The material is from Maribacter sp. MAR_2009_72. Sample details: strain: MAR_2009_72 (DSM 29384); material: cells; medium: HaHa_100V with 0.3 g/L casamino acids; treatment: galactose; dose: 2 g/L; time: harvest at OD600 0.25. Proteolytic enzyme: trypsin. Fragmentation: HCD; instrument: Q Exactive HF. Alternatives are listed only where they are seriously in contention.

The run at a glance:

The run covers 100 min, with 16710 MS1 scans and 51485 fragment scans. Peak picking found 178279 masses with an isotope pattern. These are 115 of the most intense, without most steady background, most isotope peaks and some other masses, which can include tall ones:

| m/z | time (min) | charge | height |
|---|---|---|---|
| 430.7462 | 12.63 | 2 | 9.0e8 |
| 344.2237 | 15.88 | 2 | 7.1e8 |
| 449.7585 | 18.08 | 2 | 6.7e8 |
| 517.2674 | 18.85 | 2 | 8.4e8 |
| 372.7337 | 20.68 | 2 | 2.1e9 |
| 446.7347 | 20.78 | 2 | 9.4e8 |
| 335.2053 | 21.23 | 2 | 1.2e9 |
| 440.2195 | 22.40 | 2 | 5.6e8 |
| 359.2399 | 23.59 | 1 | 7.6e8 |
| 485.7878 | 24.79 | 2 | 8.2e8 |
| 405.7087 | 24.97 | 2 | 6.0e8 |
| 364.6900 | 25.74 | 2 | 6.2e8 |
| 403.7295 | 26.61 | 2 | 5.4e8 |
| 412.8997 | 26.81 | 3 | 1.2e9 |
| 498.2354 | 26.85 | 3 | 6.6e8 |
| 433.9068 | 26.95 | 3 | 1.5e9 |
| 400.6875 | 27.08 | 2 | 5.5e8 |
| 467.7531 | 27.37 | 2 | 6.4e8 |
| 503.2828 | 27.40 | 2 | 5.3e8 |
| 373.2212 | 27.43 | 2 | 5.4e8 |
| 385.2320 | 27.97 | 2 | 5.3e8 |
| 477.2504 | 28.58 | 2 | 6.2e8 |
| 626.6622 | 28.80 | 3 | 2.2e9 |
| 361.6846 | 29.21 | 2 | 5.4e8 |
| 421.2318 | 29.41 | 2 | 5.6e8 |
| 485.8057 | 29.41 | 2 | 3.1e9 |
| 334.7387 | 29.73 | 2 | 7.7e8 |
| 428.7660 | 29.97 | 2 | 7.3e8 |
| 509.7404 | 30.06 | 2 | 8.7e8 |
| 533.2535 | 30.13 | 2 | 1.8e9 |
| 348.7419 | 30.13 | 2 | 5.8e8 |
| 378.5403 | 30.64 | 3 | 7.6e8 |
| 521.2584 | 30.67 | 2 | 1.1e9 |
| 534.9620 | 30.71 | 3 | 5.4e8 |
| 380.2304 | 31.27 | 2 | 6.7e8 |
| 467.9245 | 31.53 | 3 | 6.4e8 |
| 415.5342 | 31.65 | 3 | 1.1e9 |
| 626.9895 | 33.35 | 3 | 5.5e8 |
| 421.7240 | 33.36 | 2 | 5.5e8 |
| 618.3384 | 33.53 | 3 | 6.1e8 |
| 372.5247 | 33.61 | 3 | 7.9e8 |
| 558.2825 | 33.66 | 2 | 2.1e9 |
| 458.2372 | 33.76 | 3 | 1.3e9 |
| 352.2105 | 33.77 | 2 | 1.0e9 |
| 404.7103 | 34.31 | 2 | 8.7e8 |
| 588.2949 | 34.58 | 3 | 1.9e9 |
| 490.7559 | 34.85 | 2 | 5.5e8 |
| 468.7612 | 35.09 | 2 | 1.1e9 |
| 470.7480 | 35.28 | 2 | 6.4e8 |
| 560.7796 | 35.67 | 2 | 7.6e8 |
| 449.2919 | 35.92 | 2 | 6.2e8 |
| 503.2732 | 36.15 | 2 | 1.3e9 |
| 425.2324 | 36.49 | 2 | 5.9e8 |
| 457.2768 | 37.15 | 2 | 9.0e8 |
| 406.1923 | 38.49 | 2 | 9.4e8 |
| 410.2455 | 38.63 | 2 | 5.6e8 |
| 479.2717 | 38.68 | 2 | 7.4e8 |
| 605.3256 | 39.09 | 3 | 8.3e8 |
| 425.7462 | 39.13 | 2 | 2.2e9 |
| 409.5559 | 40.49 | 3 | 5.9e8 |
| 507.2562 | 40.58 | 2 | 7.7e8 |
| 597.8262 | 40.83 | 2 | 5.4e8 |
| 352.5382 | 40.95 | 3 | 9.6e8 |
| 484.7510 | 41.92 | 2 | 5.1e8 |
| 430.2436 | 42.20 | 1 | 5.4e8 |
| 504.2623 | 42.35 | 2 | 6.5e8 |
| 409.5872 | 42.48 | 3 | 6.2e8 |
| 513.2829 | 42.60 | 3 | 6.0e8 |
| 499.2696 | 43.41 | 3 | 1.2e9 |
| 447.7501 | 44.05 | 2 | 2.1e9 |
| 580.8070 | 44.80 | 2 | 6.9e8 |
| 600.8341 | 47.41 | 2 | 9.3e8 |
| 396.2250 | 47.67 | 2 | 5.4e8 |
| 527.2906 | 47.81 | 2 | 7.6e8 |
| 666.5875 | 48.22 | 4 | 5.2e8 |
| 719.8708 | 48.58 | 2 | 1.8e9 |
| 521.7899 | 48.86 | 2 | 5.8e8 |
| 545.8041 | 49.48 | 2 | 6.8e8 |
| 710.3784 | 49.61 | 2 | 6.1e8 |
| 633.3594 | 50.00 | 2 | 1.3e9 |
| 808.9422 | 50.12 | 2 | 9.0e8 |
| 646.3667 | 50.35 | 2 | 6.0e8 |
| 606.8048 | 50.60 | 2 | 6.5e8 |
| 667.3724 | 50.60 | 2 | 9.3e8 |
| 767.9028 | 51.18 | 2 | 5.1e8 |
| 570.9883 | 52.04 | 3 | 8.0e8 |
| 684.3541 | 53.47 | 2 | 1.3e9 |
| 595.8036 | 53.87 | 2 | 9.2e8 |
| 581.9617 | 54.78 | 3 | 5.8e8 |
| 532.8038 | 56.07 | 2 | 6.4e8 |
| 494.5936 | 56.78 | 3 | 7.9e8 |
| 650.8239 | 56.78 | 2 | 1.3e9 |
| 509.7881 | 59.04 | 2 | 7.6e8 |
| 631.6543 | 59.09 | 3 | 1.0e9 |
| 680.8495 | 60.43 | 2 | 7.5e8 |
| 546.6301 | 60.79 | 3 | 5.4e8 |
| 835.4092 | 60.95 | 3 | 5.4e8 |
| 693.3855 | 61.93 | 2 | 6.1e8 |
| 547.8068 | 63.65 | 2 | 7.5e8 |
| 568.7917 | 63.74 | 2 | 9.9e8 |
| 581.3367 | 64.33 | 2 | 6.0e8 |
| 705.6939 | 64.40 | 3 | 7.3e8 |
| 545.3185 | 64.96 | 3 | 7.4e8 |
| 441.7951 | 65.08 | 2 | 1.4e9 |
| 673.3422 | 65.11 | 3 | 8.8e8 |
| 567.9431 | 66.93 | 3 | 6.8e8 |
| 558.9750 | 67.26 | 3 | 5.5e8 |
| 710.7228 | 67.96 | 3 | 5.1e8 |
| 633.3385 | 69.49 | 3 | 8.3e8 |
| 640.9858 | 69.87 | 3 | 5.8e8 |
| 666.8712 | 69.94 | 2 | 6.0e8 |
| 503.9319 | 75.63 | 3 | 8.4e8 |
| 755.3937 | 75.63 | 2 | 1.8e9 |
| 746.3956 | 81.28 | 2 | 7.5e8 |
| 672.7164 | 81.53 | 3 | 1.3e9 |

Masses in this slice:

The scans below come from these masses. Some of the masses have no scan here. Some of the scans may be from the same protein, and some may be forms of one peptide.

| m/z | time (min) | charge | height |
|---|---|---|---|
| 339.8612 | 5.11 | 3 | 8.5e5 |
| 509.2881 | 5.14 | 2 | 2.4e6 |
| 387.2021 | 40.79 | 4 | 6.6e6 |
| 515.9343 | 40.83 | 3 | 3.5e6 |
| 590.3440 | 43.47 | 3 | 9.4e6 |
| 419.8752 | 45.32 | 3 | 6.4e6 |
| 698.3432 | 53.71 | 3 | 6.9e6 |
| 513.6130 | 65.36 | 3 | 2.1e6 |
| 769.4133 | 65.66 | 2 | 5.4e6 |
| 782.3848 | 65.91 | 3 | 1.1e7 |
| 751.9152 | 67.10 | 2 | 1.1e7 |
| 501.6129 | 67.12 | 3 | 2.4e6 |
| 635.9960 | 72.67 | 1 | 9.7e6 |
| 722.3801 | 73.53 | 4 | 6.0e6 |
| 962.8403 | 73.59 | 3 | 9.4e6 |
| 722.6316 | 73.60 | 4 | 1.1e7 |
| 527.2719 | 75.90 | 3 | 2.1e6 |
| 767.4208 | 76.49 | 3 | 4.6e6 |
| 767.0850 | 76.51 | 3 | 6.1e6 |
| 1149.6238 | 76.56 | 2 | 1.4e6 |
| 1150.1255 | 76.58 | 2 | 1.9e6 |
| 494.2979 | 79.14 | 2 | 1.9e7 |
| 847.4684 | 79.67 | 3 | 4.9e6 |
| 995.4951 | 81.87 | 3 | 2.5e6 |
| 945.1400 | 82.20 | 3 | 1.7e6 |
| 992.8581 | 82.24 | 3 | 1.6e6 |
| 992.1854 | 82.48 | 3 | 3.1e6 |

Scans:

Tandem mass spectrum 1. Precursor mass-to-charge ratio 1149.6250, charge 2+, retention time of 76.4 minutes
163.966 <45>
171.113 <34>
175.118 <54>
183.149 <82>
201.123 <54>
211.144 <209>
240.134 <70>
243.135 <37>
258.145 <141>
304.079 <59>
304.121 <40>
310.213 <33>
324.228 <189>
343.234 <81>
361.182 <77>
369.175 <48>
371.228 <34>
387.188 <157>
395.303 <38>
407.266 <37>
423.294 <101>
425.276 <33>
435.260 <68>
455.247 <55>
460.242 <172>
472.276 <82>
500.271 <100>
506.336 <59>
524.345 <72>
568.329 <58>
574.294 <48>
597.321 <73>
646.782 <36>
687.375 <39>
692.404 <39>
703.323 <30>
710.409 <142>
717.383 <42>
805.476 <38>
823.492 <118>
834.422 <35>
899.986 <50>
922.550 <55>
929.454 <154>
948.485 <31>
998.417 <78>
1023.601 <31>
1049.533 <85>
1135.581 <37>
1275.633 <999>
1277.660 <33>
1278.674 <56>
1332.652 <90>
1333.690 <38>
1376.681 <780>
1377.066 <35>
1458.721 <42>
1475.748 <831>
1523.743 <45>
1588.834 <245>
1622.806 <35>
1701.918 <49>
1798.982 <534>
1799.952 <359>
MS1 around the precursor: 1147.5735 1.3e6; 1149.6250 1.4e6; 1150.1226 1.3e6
Fragment ions:
175.12 y1
361.18 y3
574.29 y5
687.38 y6
948.49 y8
1049.53 y9
1275.63 y11
1376.68 y12
1475.75 y13
1588.83 y14
1701.92 y15
1798.98 y16
899.99 y16²⁺
201.12 b2
258.15 b3
371.23 b4
500.27 b5
597.32 b6
710.41 b7
823.49 b8
922.55 b9
1023.60 b10
1458.72 y13-NH3
240.13 b3-H2O
692.40 b7-H2O
805.48 b8-H2O
343.23 a4
472.28 a5
171.11 internal GL
183.15 internal PL-CO
211.14 internal PL
243.14 internal LE
324.23 internal PLI
387.19 internal SGLE
423.29 internal PLIV
524.35 internal PLIVT
Proposed sequence: LSGLEPLIVTPETNFINVGER
Match confidence: 0.99
Lower-ranked matches: none found
Protein: Methionine synthase (SAMN05192545_0304, A0ABY0U0B5, Maribacter dokdonensis)

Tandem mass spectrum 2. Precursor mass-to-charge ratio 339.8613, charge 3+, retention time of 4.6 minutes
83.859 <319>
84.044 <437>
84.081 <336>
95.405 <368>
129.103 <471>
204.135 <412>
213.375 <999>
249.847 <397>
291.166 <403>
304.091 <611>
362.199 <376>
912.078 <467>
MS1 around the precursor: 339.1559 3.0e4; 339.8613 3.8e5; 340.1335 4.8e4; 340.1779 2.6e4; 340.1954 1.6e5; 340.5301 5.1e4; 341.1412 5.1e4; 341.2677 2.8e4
Fragment ions:
204.14 y2
291.17 y3
362.20 y4
129.10 y1-H2O
84.04 imm. Q-NH3
84.08 imm. K-NH3
Proposed sequence: KIQQSAASGK
Match confidence: 0.90
Lower-ranked matches: none found

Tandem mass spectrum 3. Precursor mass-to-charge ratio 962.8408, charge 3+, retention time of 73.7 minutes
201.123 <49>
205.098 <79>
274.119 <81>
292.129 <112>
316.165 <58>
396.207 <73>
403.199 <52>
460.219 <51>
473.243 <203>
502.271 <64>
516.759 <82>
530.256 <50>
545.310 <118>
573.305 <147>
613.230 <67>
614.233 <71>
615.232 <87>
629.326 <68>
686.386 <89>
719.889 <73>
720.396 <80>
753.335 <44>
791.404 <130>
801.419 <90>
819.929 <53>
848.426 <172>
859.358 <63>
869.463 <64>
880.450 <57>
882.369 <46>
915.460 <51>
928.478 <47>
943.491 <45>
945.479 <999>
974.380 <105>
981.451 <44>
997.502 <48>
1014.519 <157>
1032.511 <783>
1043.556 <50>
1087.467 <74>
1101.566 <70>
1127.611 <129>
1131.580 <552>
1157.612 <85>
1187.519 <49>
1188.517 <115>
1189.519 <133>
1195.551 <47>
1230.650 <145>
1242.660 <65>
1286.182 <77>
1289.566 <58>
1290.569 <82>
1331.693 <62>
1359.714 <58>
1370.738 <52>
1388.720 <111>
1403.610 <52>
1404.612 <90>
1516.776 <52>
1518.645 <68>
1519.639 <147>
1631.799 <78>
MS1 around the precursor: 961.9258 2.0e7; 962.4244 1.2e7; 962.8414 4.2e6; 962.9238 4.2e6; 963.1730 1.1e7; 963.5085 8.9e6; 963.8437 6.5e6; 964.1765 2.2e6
Fragment ions:
791.40 y7
396.21 y7²⁺
848.43 y8
945.48 y9
473.24 y9²⁺
1032.51 y10
516.76 y10²⁺
1131.58 y11
1230.65 y12
1331.69 y13
1388.72 y14
1516.78 y15
1631.80 y16
880.45 y17²⁺
1043.56 y20²⁺
1157.61 y22²⁺
1242.66 y24²⁺
1286.18 y25²⁺
1359.71 y26²⁺
316.17 b3
403.20 b4
460.22 b5
573.31 b6
686.39 b7
801.42 b8
915.46 b9
1014.52 b10
1127.61 b11
1370.74 b13
928.48 y18-NH3²⁺
997.50 b10-NH3
819.93 b16-H2O²⁺
869.46 b17-H2O²⁺
545.31 a6
201.12 internal TV
274.12 internal FSG-H2O
292.13 internal FSG
Proposed sequence: APFSGIIDNVIKDQGTVVSPGPGSEVFR
Match confidence: 0.99
Lower-ranked matches: none found

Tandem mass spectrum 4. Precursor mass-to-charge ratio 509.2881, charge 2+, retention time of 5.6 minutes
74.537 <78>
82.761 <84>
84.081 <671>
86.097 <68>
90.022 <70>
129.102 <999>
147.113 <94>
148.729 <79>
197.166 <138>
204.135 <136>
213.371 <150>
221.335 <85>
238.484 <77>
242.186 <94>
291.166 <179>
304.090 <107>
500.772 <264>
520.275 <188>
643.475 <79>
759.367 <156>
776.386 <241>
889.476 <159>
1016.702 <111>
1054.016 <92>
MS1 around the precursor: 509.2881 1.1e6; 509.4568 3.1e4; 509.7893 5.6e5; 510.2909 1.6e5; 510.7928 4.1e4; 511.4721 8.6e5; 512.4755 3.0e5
Fragment ions:
147.11 y1
204.14 y2
291.17 y3
520.28 y6
776.39 y8
889.48 y9
242.19 b2
129.10 y1-H2O
759.37 y8-NH3
500.77 precursor-NH3²⁺
84.08 imm. K-NH3
86.10 imm. L/I
Proposed sequence: KIQQSAASGK
Match confidence: 0.99
Lower-ranked matches: none found

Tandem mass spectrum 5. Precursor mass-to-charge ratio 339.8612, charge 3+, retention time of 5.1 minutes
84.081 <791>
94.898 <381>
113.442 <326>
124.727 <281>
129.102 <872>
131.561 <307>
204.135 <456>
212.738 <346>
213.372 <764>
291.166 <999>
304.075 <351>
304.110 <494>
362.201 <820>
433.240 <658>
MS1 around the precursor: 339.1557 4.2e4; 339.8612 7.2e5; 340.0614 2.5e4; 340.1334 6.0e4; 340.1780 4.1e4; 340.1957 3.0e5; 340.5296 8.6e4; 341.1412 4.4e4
The same precursor as scan 2. Shared peaks include scan 2's y2, y3 and y4.
Fragment ions:
204.14 y2
291.17 y3
362.20 y4
433.24 y5
129.10 y1-H2O
84.08 imm. K-NH3
Proposed sequence: KIQQSAASGK
Match confidence: 0.90
Lower-ranked matches: none found

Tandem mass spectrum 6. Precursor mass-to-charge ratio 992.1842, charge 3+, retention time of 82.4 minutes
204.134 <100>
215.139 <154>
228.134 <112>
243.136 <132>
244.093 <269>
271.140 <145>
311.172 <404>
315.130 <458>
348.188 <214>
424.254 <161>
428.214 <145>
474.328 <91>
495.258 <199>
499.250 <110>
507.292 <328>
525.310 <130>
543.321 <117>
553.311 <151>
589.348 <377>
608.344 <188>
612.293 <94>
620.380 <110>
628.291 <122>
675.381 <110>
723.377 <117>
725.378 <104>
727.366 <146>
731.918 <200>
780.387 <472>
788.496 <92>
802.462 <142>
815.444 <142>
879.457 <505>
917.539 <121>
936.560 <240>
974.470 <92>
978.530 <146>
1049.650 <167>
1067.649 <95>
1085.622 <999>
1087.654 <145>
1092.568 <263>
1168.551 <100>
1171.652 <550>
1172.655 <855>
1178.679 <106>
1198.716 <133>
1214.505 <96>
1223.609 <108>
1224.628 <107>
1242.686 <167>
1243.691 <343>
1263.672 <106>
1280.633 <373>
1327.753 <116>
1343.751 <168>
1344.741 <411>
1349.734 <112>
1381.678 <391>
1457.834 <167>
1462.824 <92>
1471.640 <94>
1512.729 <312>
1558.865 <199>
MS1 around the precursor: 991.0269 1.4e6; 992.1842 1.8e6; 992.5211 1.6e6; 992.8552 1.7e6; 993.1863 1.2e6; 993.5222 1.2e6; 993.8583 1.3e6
Fragment ions:
204.13 y2
348.19 y4
495.26 y5
608.34 y6
723.38 y7
780.39 y8
879.46 y9
978.53 y10
1092.57 y11
1223.61 y12
1280.63 y13
1381.68 y14
1512.73 y15
936.56 b9
1049.65 b10
1178.68 b11
1349.73 b13
675.38 b13²⁺
1462.82 b14
731.92 b14²⁺
Proposed sequence: LAANKPIEVIEGNLMTGMNVVGDLFGSGK
Match confidence: 0.99
Lower-ranked matches: none found
Protein: Methionine synthase (SAMN05192545_0304, A0ABY0U0B5, Maribacter dokdonensis)

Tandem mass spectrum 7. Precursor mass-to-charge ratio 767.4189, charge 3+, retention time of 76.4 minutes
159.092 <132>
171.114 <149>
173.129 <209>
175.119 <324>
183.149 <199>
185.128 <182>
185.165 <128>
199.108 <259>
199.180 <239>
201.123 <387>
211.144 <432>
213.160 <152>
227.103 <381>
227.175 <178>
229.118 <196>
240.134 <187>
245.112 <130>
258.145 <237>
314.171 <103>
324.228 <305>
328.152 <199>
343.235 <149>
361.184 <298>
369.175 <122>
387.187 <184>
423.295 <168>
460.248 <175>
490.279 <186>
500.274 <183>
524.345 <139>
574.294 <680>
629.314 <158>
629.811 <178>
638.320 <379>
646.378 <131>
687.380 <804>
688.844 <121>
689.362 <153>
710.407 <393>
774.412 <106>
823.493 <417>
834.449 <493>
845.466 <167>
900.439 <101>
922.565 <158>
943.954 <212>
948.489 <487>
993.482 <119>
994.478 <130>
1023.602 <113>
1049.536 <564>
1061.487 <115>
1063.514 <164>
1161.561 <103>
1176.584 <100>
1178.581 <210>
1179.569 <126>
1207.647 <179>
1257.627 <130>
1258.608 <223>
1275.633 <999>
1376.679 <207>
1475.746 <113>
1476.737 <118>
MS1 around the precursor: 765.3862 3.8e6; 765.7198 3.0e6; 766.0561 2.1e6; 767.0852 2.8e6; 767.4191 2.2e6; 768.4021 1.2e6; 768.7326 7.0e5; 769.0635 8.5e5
Fragment ions:
175.12 y1
361.18 y3
460.25 y4
574.29 y5
687.38 y6
834.45 y7
948.49 y8
1049.54 y9
1178.58 y10
1275.63 y11
638.32 y11²⁺
1376.68 y12
688.84 y12²⁺
1475.75 y13
201.12 b2
258.15 b3
500.27 b5
710.41 b7
823.49 b8
922.57 b9
1023.60 b10
1161.56 y10-NH3
1257.63 y11-H2O
1258.61 y11-NH3
629.31 y11-H2O²⁺
629.81 y11-NH3²⁺
240.13 b3-H2O
173.13 a2
171.11 internal GL
183.15 internal PL-CO
185.17 internal IV-CO
199.11 internal TP
199.18 internal LI-CO
211.14 internal PL
213.16 internal IV
227.10 internal EP
227.18 internal LI
324.23 internal PLI
328.15 internal TPE
387.19 internal SGLE
423.30 internal PLIV
524.35 internal PLIVT
1476.74 y13 13C
Proposed sequence: LSGLEPLIVTPETNFINVGER selected as M+2
Match confidence: 0.98
Lower-ranked matches: none found
Protein: Methionine synthase (SAMN05192545_0304, A0ABY0U0B5, Maribacter dokdonensis)

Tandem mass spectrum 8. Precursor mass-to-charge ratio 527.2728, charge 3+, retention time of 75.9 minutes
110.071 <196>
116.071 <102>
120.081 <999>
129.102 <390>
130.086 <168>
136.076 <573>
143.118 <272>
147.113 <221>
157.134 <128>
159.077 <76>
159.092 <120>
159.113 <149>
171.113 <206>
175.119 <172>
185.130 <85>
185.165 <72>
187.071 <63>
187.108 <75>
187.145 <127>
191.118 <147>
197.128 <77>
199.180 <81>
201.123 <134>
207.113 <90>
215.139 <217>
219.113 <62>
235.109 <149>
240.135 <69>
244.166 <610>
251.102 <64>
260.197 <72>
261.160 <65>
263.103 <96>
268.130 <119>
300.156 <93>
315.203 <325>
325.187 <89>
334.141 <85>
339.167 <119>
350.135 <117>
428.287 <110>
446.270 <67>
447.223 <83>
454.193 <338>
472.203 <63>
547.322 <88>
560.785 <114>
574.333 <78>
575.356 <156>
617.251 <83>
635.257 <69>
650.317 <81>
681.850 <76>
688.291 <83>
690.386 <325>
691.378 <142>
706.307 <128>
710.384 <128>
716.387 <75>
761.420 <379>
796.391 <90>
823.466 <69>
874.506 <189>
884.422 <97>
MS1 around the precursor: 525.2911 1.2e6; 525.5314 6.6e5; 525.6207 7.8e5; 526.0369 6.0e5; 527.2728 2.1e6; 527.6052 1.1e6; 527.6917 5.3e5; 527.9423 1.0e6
Fragment ions:
147.11 y1
244.17 y2
315.20 y3
428.29 y4
575.36 y5
690.39 y6
761.42 y7
874.51 y8
187.07 b2
472.20 b5
706.31 b7
129.10 y1-H2O
130.09 y1-NH3
268.13 b3-H2O
339.17 b4-H2O
454.19 b5-H2O
688.29 b7-H2O
159.08 a2
143.12 internal VA-CO
157.13 internal AL-CO
171.11 internal VA
185.13 internal AL
207.11 internal YA-CO
235.11 internal YA
261.16 internal FI
263.10 internal DF
300.16 internal LAD
334.14 internal ADF
350.14 internal ADY
447.22 internal LADF
120.08 imm. F
136.08 imm. Y
Proposed sequence: EGVADYALADFIAPK
Match confidence: 0.99
Lower-ranked matches: none found
Protein: Methionine synthase (SAMN05192545_0304, A0ABY0U0B5, Maribacter dokdonensis)

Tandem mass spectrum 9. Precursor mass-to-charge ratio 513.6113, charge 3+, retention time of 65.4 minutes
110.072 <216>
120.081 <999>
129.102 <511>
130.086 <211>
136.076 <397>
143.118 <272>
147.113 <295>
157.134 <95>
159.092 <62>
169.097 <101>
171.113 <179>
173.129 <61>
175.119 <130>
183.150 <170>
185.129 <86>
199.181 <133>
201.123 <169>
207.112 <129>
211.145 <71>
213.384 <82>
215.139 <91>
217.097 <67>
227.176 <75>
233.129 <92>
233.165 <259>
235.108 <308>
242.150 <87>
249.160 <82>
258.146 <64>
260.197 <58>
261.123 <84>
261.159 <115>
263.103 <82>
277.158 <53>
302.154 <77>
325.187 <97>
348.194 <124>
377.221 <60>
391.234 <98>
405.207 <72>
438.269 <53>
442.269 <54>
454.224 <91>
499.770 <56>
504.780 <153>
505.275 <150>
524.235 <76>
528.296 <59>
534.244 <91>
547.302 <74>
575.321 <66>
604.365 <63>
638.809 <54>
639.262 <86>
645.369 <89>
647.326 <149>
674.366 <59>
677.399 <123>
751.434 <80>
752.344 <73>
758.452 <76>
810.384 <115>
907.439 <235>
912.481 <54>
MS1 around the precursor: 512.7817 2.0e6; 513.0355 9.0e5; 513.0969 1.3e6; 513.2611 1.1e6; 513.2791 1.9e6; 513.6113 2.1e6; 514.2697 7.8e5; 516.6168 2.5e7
Fragment ions:
147.11 y1
534.24 y4
647.33 y5
810.38 y6
907.44 y7
454.22 y7²⁺
171.11 b2
242.15 b3
405.21 b4
129.10 y1-H2O
130.09 y1-NH3
258.15 y2-H2O
143.12 a2
377.22 a4
348.19 internal AYL
136.08 imm. Y
Proposed sequence: AVAYLLPYIEEEK selected as M+1
Match confidence: 0.99
Lower-ranked matches: none found
Protein: Methionine synthase (SAMN05192545_0304, A0ABY0U0B5, Maribacter dokdonensis)

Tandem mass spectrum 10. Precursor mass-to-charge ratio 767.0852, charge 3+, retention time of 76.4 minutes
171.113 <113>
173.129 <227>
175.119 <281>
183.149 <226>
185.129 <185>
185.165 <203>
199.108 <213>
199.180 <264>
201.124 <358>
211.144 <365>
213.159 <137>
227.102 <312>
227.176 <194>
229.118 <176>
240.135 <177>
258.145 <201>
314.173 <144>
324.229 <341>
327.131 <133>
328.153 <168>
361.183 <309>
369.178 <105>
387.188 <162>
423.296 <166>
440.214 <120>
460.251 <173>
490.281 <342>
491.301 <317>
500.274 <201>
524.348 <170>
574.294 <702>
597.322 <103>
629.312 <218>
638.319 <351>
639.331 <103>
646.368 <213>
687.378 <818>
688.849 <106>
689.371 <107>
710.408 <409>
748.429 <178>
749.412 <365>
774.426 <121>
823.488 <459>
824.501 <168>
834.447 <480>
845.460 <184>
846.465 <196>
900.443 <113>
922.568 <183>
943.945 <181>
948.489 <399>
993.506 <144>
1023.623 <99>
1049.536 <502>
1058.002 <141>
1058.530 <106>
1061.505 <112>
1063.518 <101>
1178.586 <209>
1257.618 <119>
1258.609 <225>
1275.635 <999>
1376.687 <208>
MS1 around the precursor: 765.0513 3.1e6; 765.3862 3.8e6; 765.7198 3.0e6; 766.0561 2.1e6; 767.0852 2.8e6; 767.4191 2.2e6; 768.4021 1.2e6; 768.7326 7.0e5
Fragment ions:
175.12 y1
361.18 y3
460.25 y4
574.29 y5
687.38 y6
834.45 y7
948.49 y8
1049.54 y9
1178.59 y10
1275.64 y11
638.32 y11²⁺
1376.69 y12
688.85 y12²⁺
201.12 b2
258.15 b3
500.27 b5
597.32 b6
710.41 b7
823.49 b8
922.57 b9
1257.62 y11-H2O
1258.61 y11-NH3
629.31 y11-H2O²⁺
240.14 b3-H2O
173.13 a2
171.11 internal GL
183.15 internal PL-CO
185.17 internal IV-CO
199.11 internal TP
199.18 internal LI-CO
211.14 internal PL
213.16 internal IV
227.10 internal EP
227.18 internal LI
324.23 internal PLI
328.15 internal TPE
387.19 internal SGLE
423.30 internal PLIV
524.35 internal PLIVT
Proposed sequence: LSGLEPLIVTPETNFINVGER selected as M+1
Match confidence: 0.98
Lower-ranked matches: none found
Protein: Methionine synthase (SAMN05192545_0304, A0ABY0U0B5, Maribacter dokdonensis)

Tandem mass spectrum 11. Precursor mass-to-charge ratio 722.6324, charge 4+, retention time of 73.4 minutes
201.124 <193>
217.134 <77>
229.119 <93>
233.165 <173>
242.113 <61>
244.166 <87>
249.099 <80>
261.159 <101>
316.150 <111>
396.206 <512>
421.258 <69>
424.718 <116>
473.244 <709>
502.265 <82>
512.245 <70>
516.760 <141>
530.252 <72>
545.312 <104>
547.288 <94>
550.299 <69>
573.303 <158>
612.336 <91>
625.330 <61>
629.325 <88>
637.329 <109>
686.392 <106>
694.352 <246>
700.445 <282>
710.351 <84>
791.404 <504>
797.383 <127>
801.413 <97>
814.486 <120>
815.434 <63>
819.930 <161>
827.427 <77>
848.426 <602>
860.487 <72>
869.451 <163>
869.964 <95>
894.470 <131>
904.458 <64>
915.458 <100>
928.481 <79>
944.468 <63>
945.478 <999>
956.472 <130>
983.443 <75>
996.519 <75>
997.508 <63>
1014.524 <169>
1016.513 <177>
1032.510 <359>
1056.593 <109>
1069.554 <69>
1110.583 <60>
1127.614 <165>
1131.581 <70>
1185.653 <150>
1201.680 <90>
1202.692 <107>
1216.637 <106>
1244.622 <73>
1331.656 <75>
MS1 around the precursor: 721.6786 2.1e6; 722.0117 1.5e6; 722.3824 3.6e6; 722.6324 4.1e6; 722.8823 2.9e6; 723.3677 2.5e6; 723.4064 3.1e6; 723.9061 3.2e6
Fragment ions:
421.26 y3
550.30 y4
637.33 y5
694.35 y6
791.40 y7
396.21 y7²⁺
848.43 y8
424.72 y8²⁺
945.48 y9
473.24 y9²⁺
1032.51 y10
516.76 y10²⁺
1131.58 y11
573.30 b6
686.39 b7
801.41 b8
915.46 b9
1014.52 b10
1127.61 b11
928.48 y18-NH3²⁺
996.52 b10-H2O
997.51 b10-NH3
1110.58 b11-NH3
819.93 b16-H2O²⁺
545.31 a6
201.12 internal TV
229.12 internal ID
242.11 internal SPG
316.15 internal SEV
502.27 internal PFSGI
Proposed sequence: APFSGIIDNVIKDQGTVVSPGPGSEVFR selected as M+1
Match confidence: 0.98
Lower-ranked matches: none found

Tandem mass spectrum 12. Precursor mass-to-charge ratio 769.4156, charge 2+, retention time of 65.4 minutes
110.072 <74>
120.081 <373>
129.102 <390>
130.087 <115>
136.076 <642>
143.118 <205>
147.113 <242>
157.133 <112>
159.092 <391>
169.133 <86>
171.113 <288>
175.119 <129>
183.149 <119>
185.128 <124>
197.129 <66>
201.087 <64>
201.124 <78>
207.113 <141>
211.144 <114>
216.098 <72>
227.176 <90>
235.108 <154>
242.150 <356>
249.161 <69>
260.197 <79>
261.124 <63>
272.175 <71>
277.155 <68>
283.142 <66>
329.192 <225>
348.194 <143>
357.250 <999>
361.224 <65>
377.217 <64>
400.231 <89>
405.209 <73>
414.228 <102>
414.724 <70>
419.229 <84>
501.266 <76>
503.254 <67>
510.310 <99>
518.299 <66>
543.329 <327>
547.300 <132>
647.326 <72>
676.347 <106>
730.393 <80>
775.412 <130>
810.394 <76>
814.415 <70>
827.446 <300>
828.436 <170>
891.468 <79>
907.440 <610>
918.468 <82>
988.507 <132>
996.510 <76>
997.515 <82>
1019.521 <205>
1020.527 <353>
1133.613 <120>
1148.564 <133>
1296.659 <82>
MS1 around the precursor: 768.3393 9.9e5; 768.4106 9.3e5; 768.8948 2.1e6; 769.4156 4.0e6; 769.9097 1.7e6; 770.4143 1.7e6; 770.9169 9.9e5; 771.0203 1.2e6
Fragment ions:
147.11 y1
647.33 y5
810.39 y6
907.44 y7
1020.53 y8
1296.66 y10
171.11 b2
242.15 b3
405.21 b4
518.30 b5
1133.61 b10
129.10 y1-H2O
130.09 y1-NH3
143.12 a2
377.22 a4
348.19 internal AYL
503.25 internal PYIE
136.08 imm. Y
Proposed sequence: AVAYLLPYIEEEK
Match confidence: 0.90
Lower-ranked matches: none found
Protein: Methionine synthase (SAMN05192545_0304, A0ABY0U0B5, Maribacter dokdonensis)

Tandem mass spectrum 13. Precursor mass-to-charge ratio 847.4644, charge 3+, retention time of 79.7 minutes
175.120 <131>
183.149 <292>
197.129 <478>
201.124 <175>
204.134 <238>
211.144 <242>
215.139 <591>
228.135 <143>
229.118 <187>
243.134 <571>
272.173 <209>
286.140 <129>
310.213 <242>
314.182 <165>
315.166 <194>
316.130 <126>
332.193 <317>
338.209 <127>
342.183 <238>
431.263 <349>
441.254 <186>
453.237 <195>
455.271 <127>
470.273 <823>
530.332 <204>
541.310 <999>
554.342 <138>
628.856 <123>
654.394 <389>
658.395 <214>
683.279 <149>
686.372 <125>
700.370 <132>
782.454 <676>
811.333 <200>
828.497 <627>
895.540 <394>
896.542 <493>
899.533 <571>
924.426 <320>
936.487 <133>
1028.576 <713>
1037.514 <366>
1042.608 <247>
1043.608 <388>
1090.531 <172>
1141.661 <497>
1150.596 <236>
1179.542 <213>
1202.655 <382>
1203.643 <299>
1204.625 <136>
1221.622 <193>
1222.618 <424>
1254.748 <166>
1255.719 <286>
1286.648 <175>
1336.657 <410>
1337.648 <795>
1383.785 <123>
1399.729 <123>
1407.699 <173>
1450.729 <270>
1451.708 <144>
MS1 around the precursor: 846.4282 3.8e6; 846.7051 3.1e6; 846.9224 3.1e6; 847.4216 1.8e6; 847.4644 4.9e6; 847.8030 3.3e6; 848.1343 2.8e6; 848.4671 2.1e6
Fragment ions:
204.13 y2
332.19 y3
431.26 y4
530.33 y5
658.40 y6
828.50 y8
899.53 y9
1028.58 y10
1141.66 y11
1254.75 y12
1383.79 y13
197.13 b2
310.21 b3
441.25 b4
554.34 b5
1286.65 b11
1399.73 b12
700.37 b12²⁺
314.18 y3-H2O
315.17 y3-NH3
342.18 internal PIM
455.27 internal PIMI
Proposed sequence: VPIMIDSSKWEIIEAGLQVVQGK
Match confidence: 0.85
Lower-ranked matches: VPLMIDSSKWEIIEAGLQVVQGK 0.15
Leucine and isoleucine cannot be told apart here.
Protein: Methionine synthase (SAMN05192545_0304, A0ABY0U0B5, Maribacter dokdonensis)

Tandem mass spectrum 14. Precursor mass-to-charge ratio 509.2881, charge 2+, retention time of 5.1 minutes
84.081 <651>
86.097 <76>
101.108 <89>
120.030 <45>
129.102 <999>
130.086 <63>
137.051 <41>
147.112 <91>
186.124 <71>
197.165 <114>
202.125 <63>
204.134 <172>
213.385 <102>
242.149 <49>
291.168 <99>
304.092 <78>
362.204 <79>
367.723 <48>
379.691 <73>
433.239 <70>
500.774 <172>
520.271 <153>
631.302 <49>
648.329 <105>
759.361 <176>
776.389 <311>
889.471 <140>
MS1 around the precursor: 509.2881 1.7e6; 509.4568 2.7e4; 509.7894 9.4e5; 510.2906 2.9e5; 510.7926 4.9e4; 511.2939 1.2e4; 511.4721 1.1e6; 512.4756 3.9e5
Same precursor as scan 4. The peaks in common include scan 4's y1, y2, y3, y6, y8 and y9.
Fragment ions:
147.11 y1
204.13 y2
291.17 y3
362.20 y4
433.24 y5
520.27 y6
648.33 y7
776.39 y8
889.47 y9
129.10 y1-H2O
130.09 y1-NH3
186.12 y2-H2O
631.30 y7-NH3
759.36 y8-NH3
379.69 y8-H2O²⁺
101.11 a1
500.77 precursor-NH3²⁺
242.15 internal IQ
84.08 imm. K-NH3
86.10 imm. L/I
Proposed sequence: KIQQSAASGK
Match confidence: 0.99
Lower-ranked matches: none found

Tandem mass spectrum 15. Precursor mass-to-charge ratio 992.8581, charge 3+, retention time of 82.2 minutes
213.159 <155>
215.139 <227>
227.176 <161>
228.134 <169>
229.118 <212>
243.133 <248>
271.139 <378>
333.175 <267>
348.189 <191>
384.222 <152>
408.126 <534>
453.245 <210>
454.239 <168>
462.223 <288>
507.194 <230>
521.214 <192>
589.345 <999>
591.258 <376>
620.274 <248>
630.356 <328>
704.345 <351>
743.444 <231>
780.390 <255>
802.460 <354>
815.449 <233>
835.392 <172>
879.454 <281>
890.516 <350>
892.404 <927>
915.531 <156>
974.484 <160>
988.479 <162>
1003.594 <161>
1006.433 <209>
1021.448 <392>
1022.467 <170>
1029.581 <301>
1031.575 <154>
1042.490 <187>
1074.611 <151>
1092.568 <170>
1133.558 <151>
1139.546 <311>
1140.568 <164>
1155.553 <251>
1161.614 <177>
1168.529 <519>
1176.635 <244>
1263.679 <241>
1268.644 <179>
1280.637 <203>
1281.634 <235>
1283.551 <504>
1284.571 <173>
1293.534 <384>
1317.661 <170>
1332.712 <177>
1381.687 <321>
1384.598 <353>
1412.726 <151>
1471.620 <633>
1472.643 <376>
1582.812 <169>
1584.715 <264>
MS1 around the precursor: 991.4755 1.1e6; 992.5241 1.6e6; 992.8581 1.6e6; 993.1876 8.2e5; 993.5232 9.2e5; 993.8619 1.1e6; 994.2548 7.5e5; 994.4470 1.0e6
Fragment ions:
348.19 y4
780.39 y8
879.45 y9
1092.57 y11
1280.64 y13
1381.69 y14
1332.71 b13-NH3
1281.63 y13 13C
Proposed sequence: LAANKPIEVIEGNLMTGMNVVGDLFGSGK selected as M+2
Match confidence: 0.55
Lower-ranked matches: another sequence or form 0.45
Protein: Methionine synthase (SAMN05192545_0304, A0ABY0U0B5, Maribacter dokdonensis), if the peptide is right

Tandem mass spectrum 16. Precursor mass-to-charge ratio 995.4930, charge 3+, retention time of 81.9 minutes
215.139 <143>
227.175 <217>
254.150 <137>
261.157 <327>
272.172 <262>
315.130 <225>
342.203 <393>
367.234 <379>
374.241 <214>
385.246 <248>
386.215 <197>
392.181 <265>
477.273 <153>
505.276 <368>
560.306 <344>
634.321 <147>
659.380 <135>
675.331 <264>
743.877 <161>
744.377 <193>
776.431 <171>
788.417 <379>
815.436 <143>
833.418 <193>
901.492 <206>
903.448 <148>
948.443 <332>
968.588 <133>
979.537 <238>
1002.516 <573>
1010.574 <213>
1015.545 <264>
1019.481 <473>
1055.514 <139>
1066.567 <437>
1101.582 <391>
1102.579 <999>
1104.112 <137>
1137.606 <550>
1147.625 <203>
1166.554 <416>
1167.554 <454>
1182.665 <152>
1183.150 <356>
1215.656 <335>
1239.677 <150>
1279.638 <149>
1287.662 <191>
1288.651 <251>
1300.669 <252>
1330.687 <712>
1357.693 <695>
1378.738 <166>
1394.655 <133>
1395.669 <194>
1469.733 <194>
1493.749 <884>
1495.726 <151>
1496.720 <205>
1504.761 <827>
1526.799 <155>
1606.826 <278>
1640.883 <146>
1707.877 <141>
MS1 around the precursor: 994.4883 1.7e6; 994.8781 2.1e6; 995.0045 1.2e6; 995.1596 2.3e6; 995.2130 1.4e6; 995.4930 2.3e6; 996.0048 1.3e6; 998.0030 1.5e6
Fragment ions:
261.16 y2
374.24 y3
505.28 y4
634.32 y5
833.42 y7
948.44 y8
1019.48 y9
1166.55 y10
1279.64 y11
1394.66 y12
1495.73 y13
659.38 b6
903.45 b8
1002.52 b9
1101.58 b10
1287.66 b12
744.38 y6-H2O
1469.73 b14-NH3
315.13 internal GEQ
1102.58 b10 13C
1167.55 y10 13C
1395.67 y12 13C
1496.72 y13 13C
Proposed sequence: YPAILTDEVVGEQATDLFADAQEMLNK selected as M+3
Match confidence: 0.99
Lower-ranked matches: none found
Protein: Methionine synthase (SAMN05192545_0304, A0ABY0U0B5, Maribacter dokdonensis)

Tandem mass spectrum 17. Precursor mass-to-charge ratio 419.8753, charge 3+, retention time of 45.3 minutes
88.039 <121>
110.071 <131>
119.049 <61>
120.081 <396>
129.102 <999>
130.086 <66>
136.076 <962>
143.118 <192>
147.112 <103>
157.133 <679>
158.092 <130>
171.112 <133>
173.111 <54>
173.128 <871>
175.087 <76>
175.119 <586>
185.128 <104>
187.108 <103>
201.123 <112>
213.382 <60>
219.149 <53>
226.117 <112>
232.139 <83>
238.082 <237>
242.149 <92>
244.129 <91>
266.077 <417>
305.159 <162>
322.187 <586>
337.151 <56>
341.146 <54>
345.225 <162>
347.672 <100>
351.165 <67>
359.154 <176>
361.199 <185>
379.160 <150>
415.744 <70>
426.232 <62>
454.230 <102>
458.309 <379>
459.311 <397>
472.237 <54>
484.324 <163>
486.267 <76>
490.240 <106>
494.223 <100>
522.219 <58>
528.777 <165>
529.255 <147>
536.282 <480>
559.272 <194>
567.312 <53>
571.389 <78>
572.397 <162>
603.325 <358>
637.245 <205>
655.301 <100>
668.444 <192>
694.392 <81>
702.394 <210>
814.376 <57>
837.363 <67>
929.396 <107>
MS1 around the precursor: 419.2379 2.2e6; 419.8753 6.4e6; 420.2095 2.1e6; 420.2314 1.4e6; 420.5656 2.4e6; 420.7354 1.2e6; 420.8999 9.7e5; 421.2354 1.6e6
Fragment ions:
175.12 y1
322.19 y2
536.28 y4
814.38 y6
929.40 y7
529.26 y8²⁺
201.12 b2
559.27 b5
837.36 b7
158.09 y1-NH3
305.16 y2-NH3
426.23 b4-H2O
173.13 a2
359.15 internal KDD
472.24 internal IKDD
522.22 internal KDDY
88.04 imm. D
120.08 imm. F
136.08 imm. Y
Proposed sequence: SIKDDYDVFR
Match confidence: 0.99
Lower-ranked matches: none found
Protein: Methionine synthase (SAMN05192545_0304, A0ABY0U0B5, Maribacter dokdonensis)

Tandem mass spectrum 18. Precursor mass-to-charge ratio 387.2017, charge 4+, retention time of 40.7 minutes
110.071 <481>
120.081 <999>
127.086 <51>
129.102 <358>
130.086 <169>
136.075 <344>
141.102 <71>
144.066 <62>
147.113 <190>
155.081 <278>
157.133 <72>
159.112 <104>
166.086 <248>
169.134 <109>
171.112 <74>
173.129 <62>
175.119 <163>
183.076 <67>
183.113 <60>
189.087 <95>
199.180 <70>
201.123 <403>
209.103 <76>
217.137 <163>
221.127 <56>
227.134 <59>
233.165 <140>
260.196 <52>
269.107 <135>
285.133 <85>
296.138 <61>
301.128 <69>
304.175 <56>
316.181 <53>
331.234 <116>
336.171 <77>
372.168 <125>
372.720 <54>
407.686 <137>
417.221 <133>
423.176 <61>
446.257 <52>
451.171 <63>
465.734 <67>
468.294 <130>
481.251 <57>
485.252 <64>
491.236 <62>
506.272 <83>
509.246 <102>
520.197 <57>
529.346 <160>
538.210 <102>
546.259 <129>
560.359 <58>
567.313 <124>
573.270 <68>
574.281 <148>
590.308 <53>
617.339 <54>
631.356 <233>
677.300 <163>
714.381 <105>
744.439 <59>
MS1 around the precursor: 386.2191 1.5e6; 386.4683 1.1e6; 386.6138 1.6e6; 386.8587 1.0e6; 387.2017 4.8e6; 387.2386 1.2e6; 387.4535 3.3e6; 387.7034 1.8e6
Fragment ions:
147.11 y1
260.20 y2
331.23 y3
468.29 y4
631.36 y5
316.18 y5²⁺
744.44 y6
372.72 y6²⁺
446.26 y7²⁺
129.10 y1-H2O
130.09 y1-NH3
183.08 b2-H2O
451.17 b4-H2O
538.21 b5-H2O
372.17 internal YHA
485.25 internal LYHA
110.07 imm. H
120.08 imm. F
136.08 imm. Y
Proposed sequence: EAMHSVFLYHAIK
Match confidence: 0.99
Lower-ranked matches: none found
Protein: Methionine synthase (SAMN05192545_0304, A0ABY0U0B5, Maribacter dokdonensis)

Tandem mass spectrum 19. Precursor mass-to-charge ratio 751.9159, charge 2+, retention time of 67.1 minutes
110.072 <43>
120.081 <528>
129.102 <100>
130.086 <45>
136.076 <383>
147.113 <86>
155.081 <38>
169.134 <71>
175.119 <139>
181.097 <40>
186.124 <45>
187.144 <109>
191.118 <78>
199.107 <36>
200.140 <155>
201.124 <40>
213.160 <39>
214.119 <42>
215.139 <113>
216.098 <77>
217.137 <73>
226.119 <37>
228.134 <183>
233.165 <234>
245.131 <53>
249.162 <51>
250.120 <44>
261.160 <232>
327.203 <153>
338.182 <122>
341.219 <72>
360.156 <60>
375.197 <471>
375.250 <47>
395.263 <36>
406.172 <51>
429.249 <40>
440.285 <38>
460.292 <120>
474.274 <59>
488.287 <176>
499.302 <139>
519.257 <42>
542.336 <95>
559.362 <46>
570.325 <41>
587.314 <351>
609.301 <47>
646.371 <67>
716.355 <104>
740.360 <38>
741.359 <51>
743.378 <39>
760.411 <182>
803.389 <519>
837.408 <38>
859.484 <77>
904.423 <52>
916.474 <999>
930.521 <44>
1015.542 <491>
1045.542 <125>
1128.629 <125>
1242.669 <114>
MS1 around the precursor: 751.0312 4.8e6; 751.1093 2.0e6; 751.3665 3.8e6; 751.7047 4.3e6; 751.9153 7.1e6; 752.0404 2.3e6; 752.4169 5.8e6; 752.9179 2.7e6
Fragment ions:
175.12 y1
587.31 y5
716.36 y6
803.39 y7
916.47 y8
1015.54 y9
1128.63 y10
1242.67 y11
261.16 b2
488.29 b4
570.33 b5-NH3
233.17 a2
460.29 a4
200.14 internal LN-CO
201.12 internal IS
213.16 internal LV
228.13 internal LN
327.20 internal NLV
341.22 internal LNL
440.29 internal LNLV
120.08 imm. F
Proposed sequence: FLNLVISEPDISR
Match confidence: 0.99
Lower-ranked matches: none found
Protein: Methionine synthase (SAMN05192545_0304, A0ABY0U0B5, Maribacter dokdonensis)

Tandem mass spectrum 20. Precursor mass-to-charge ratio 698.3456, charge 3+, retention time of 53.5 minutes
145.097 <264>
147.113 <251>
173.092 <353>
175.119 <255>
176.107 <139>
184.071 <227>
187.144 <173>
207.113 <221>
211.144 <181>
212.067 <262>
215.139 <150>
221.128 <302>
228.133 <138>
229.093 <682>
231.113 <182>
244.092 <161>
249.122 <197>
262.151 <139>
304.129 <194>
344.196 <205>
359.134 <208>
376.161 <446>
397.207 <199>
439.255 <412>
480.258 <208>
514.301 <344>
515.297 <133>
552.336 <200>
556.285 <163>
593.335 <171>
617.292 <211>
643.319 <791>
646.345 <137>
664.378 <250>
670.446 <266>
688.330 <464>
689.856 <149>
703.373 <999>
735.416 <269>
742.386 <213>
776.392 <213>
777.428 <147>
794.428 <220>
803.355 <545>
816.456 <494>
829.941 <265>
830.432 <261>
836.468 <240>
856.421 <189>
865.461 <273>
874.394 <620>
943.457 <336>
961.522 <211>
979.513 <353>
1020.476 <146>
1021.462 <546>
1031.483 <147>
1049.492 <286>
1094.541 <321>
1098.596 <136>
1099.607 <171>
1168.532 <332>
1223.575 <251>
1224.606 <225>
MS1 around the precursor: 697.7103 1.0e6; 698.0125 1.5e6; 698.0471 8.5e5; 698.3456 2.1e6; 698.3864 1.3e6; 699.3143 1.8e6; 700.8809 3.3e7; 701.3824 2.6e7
Fragment ions:
175.12 y1
556.29 y4
643.32 y5
742.39 y6
856.42 y7
943.46 y8
244.09 b2
1049.49 b11
1031.48 b11-H2O
Proposed sequence: ENLPHASVSGGVSNVSFSFR selected as M+2
Match confidence: 0.90
Lower-ranked matches: none found
Protein: Methionine synthase (SAMN05192545_0304, A0ABY0U0B5, Maribacter dokdonensis)

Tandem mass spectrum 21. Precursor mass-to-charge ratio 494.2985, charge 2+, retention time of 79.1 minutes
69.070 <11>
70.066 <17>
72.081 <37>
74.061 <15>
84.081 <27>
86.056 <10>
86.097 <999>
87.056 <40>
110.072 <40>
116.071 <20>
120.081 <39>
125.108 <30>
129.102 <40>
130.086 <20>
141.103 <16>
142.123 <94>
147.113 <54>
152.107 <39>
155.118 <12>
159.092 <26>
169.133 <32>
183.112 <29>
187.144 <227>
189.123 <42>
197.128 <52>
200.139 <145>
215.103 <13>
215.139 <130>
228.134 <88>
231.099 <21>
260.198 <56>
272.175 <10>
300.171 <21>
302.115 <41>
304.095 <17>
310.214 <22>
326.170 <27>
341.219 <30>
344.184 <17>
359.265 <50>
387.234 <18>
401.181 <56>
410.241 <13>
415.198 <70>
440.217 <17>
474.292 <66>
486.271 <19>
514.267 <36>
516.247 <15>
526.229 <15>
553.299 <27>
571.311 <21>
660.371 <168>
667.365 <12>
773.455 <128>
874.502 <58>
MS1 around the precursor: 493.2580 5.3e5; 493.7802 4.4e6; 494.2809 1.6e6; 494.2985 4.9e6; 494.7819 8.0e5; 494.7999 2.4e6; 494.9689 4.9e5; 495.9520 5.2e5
Fragment ions:
147.11 y1
260.20 y2
359.27 y3
474.29 y4
660.37 y5
773.46 y6
387.23 y6²⁺
874.50 y7
215.14 b2
129.10 y1-H2O
130.09 y1-NH3
197.13 b2-H2O
310.21 b3-H2O
187.14 a2
215.10 internal DV
272.18 internal IW-CO
300.17 internal IW
302.12 internal WD
401.18 internal WDV
415.20 internal IWD
514.27 internal IWDV
516.25 internal TIWD
72.08 imm. V
74.06 imm. T
84.08 imm. K-NH3
86.10 imm. L/I
159.09 imm. W
Proposed sequence: LTIWDVLK
Match confidence: 0.99
Lower-ranked matches: none found
Protein: Methionine synthase (SAMN05192545_0304, A0ABY0U0B5, Maribacter dokdonensis)

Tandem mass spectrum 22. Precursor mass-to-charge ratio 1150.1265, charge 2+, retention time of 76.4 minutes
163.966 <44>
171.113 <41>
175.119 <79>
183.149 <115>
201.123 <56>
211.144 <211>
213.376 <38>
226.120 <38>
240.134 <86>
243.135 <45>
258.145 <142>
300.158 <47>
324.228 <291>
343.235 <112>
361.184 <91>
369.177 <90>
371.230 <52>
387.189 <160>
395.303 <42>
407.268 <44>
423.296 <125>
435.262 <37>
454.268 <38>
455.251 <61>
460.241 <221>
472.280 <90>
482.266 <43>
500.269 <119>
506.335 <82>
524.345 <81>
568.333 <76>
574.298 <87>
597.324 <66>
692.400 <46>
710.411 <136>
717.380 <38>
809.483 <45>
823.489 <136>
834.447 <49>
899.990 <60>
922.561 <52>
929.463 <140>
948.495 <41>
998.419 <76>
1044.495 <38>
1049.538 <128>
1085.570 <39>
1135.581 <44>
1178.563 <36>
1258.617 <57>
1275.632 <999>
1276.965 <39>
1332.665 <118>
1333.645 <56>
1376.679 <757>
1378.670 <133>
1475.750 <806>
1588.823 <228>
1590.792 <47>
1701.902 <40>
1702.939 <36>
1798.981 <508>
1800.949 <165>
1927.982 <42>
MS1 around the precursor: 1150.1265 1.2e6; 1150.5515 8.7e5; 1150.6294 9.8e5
Fragment ions:
175.12 y1
361.18 y3
574.30 y5
834.45 y7
948.50 y8
1049.54 y9
1178.56 y10
1275.63 y11
1376.68 y12
1475.75 y13
1588.82 y14
1701.90 y15
1798.98 y16
899.99 y16²⁺
1927.98 y17
201.12 b2
258.15 b3
371.23 b4
500.27 b5
597.32 b6
710.41 b7
823.49 b8
922.56 b9
1258.62 y11-NH3
240.13 b3-H2O
482.27 b5-H2O
692.40 b7-H2O
343.24 a4
472.28 a5
171.11 internal GL
183.15 internal PL-CO
211.14 internal PL
243.14 internal LE
300.16 internal GLE
324.23 internal PLI
387.19 internal SGLE
423.30 internal PLIV
524.35 internal PLIVT
Proposed sequence: LSGLEPLIVTPETNFINVGER selected as M+1
Match confidence: 0.99
Lower-ranked matches: none found
Protein: Methionine synthase (SAMN05192545_0304, A0ABY0U0B5, Maribacter dokdonensis)

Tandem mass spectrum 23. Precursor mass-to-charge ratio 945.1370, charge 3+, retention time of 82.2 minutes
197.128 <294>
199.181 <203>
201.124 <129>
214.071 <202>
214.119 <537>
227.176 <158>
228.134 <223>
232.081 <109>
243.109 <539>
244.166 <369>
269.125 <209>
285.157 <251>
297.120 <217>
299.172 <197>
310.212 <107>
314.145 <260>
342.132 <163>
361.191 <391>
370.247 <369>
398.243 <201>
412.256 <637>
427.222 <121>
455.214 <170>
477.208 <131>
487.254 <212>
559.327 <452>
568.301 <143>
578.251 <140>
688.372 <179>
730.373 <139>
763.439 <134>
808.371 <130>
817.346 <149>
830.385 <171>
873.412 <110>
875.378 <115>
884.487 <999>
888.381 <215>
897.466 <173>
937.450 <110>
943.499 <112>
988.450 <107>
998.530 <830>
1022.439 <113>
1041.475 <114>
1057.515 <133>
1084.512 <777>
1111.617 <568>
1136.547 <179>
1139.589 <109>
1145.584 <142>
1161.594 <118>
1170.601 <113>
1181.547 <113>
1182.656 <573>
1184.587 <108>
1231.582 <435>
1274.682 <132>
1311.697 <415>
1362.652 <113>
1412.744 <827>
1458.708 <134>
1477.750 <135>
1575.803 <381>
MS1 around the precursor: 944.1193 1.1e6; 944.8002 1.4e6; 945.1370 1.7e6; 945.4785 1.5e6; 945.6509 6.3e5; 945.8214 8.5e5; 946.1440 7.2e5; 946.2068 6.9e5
Fragment ions:
817.35 y7
888.38 y8
1084.51 y10
1231.58 y11
1458.71 y13
214.12 b2
361.19 b3
Proposed sequence: VNFAPEDIIFDLNIFPVATGMDEHK selected as M+1
Match confidence: 0.90
Lower-ranked matches: none found
Protein: Methionine synthase (SAMN05192545_0304, A0ABY0U0B5, Maribacter dokdonensis)

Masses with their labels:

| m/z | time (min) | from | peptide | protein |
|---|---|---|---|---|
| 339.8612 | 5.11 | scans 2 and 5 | KIQQSAASGK | - |
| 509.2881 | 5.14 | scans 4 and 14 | KIQQSAASGK | - |
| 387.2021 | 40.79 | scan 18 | EAMHSVFLYHAIK | Methionine synthase (A0ABY0U0B5) |
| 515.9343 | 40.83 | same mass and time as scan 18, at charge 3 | EAMHSVFLYHAIK | Methionine synthase (A0ABY0U0B5) |
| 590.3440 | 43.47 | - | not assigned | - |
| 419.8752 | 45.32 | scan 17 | SIKDDYDVFR | Methionine synthase (A0ABY0U0B5) |
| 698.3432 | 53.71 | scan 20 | ENLPHASVSGGVSNVSFSFR selected as M+2 | Methionine synthase (A0ABY0U0B5) |
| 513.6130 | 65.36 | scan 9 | AVAYLLPYIEEEK selected as M+1 | Methionine synthase (A0ABY0U0B5) |
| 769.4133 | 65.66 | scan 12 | AVAYLLPYIEEEK | Methionine synthase (A0ABY0U0B5) |
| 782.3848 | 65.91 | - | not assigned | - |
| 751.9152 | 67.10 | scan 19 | FLNLVISEPDISR | Methionine synthase (A0ABY0U0B5) |
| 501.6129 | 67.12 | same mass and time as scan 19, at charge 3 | FLNLVISEPDISR | Methionine synthase (A0ABY0U0B5) |
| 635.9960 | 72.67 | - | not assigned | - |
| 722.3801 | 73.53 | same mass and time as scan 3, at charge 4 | APFSGIIDNVIKDQGTVVSPGPGSEVFR | - |
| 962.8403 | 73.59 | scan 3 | APFSGIIDNVIKDQGTVVSPGPGSEVFR | - |
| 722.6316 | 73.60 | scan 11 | APFSGIIDNVIKDQGTVVSPGPGSEVFR selected as M+1 | - |
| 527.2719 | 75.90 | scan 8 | EGVADYALADFIAPK | Methionine synthase (A0ABY0U0B5) |
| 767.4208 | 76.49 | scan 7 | LSGLEPLIVTPETNFINVGER selected as M+2 | Methionine synthase (A0ABY0U0B5) |
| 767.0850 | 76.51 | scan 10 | LSGLEPLIVTPETNFINVGER selected as M+1 | Methionine synthase (A0ABY0U0B5) |
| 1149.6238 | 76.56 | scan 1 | LSGLEPLIVTPETNFINVGER | Methionine synthase (A0ABY0U0B5) |
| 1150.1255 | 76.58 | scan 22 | LSGLEPLIVTPETNFINVGER selected as M+1 | Methionine synthase (A0ABY0U0B5) |
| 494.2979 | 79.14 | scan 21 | LTIWDVLK | Methionine synthase (A0ABY0U0B5) |
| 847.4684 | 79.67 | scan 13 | VPIMIDSSKWEIIEAGLQVVQGK | Methionine synthase (A0ABY0U0B5) |
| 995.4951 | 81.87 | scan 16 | YPAILTDEVVGEQATDLFADAQEMLNK selected as M+3 | Methionine synthase (A0ABY0U0B5) |
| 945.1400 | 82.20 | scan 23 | VNFAPEDIIFDLNIFPVATGMDEHK selected as M+1 | Methionine synthase (A0ABY0U0B5) |
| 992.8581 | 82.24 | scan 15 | LAANKPIEVIEGNLMTGMNVVGDLFGSGK selected as M+2 (uncertain) | Methionine synthase (A0ABY0U0B5), if the peptide is right |
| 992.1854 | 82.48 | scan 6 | LAANKPIEVIEGNLMTGMNVVGDLFGSGK | Methionine synthase (A0ABY0U0B5) |

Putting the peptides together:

- Scans 1, 6, 7, 8, 9, 10, 12, 13, 16, 17, 18, 19, 20, 21, 22 and 23: 12 peptides of Methionine synthase (SAMN05192545_0304, A0ABY0U0B5, Maribacter dokdonensis). These scans cover residues 19-39, 93-128, 189-213, 228-247, 254-266, 358-386, 402-414, 562-571, 641-667, 730-744 and 843-850 of its 918 residues. Scan 15 may belong here too.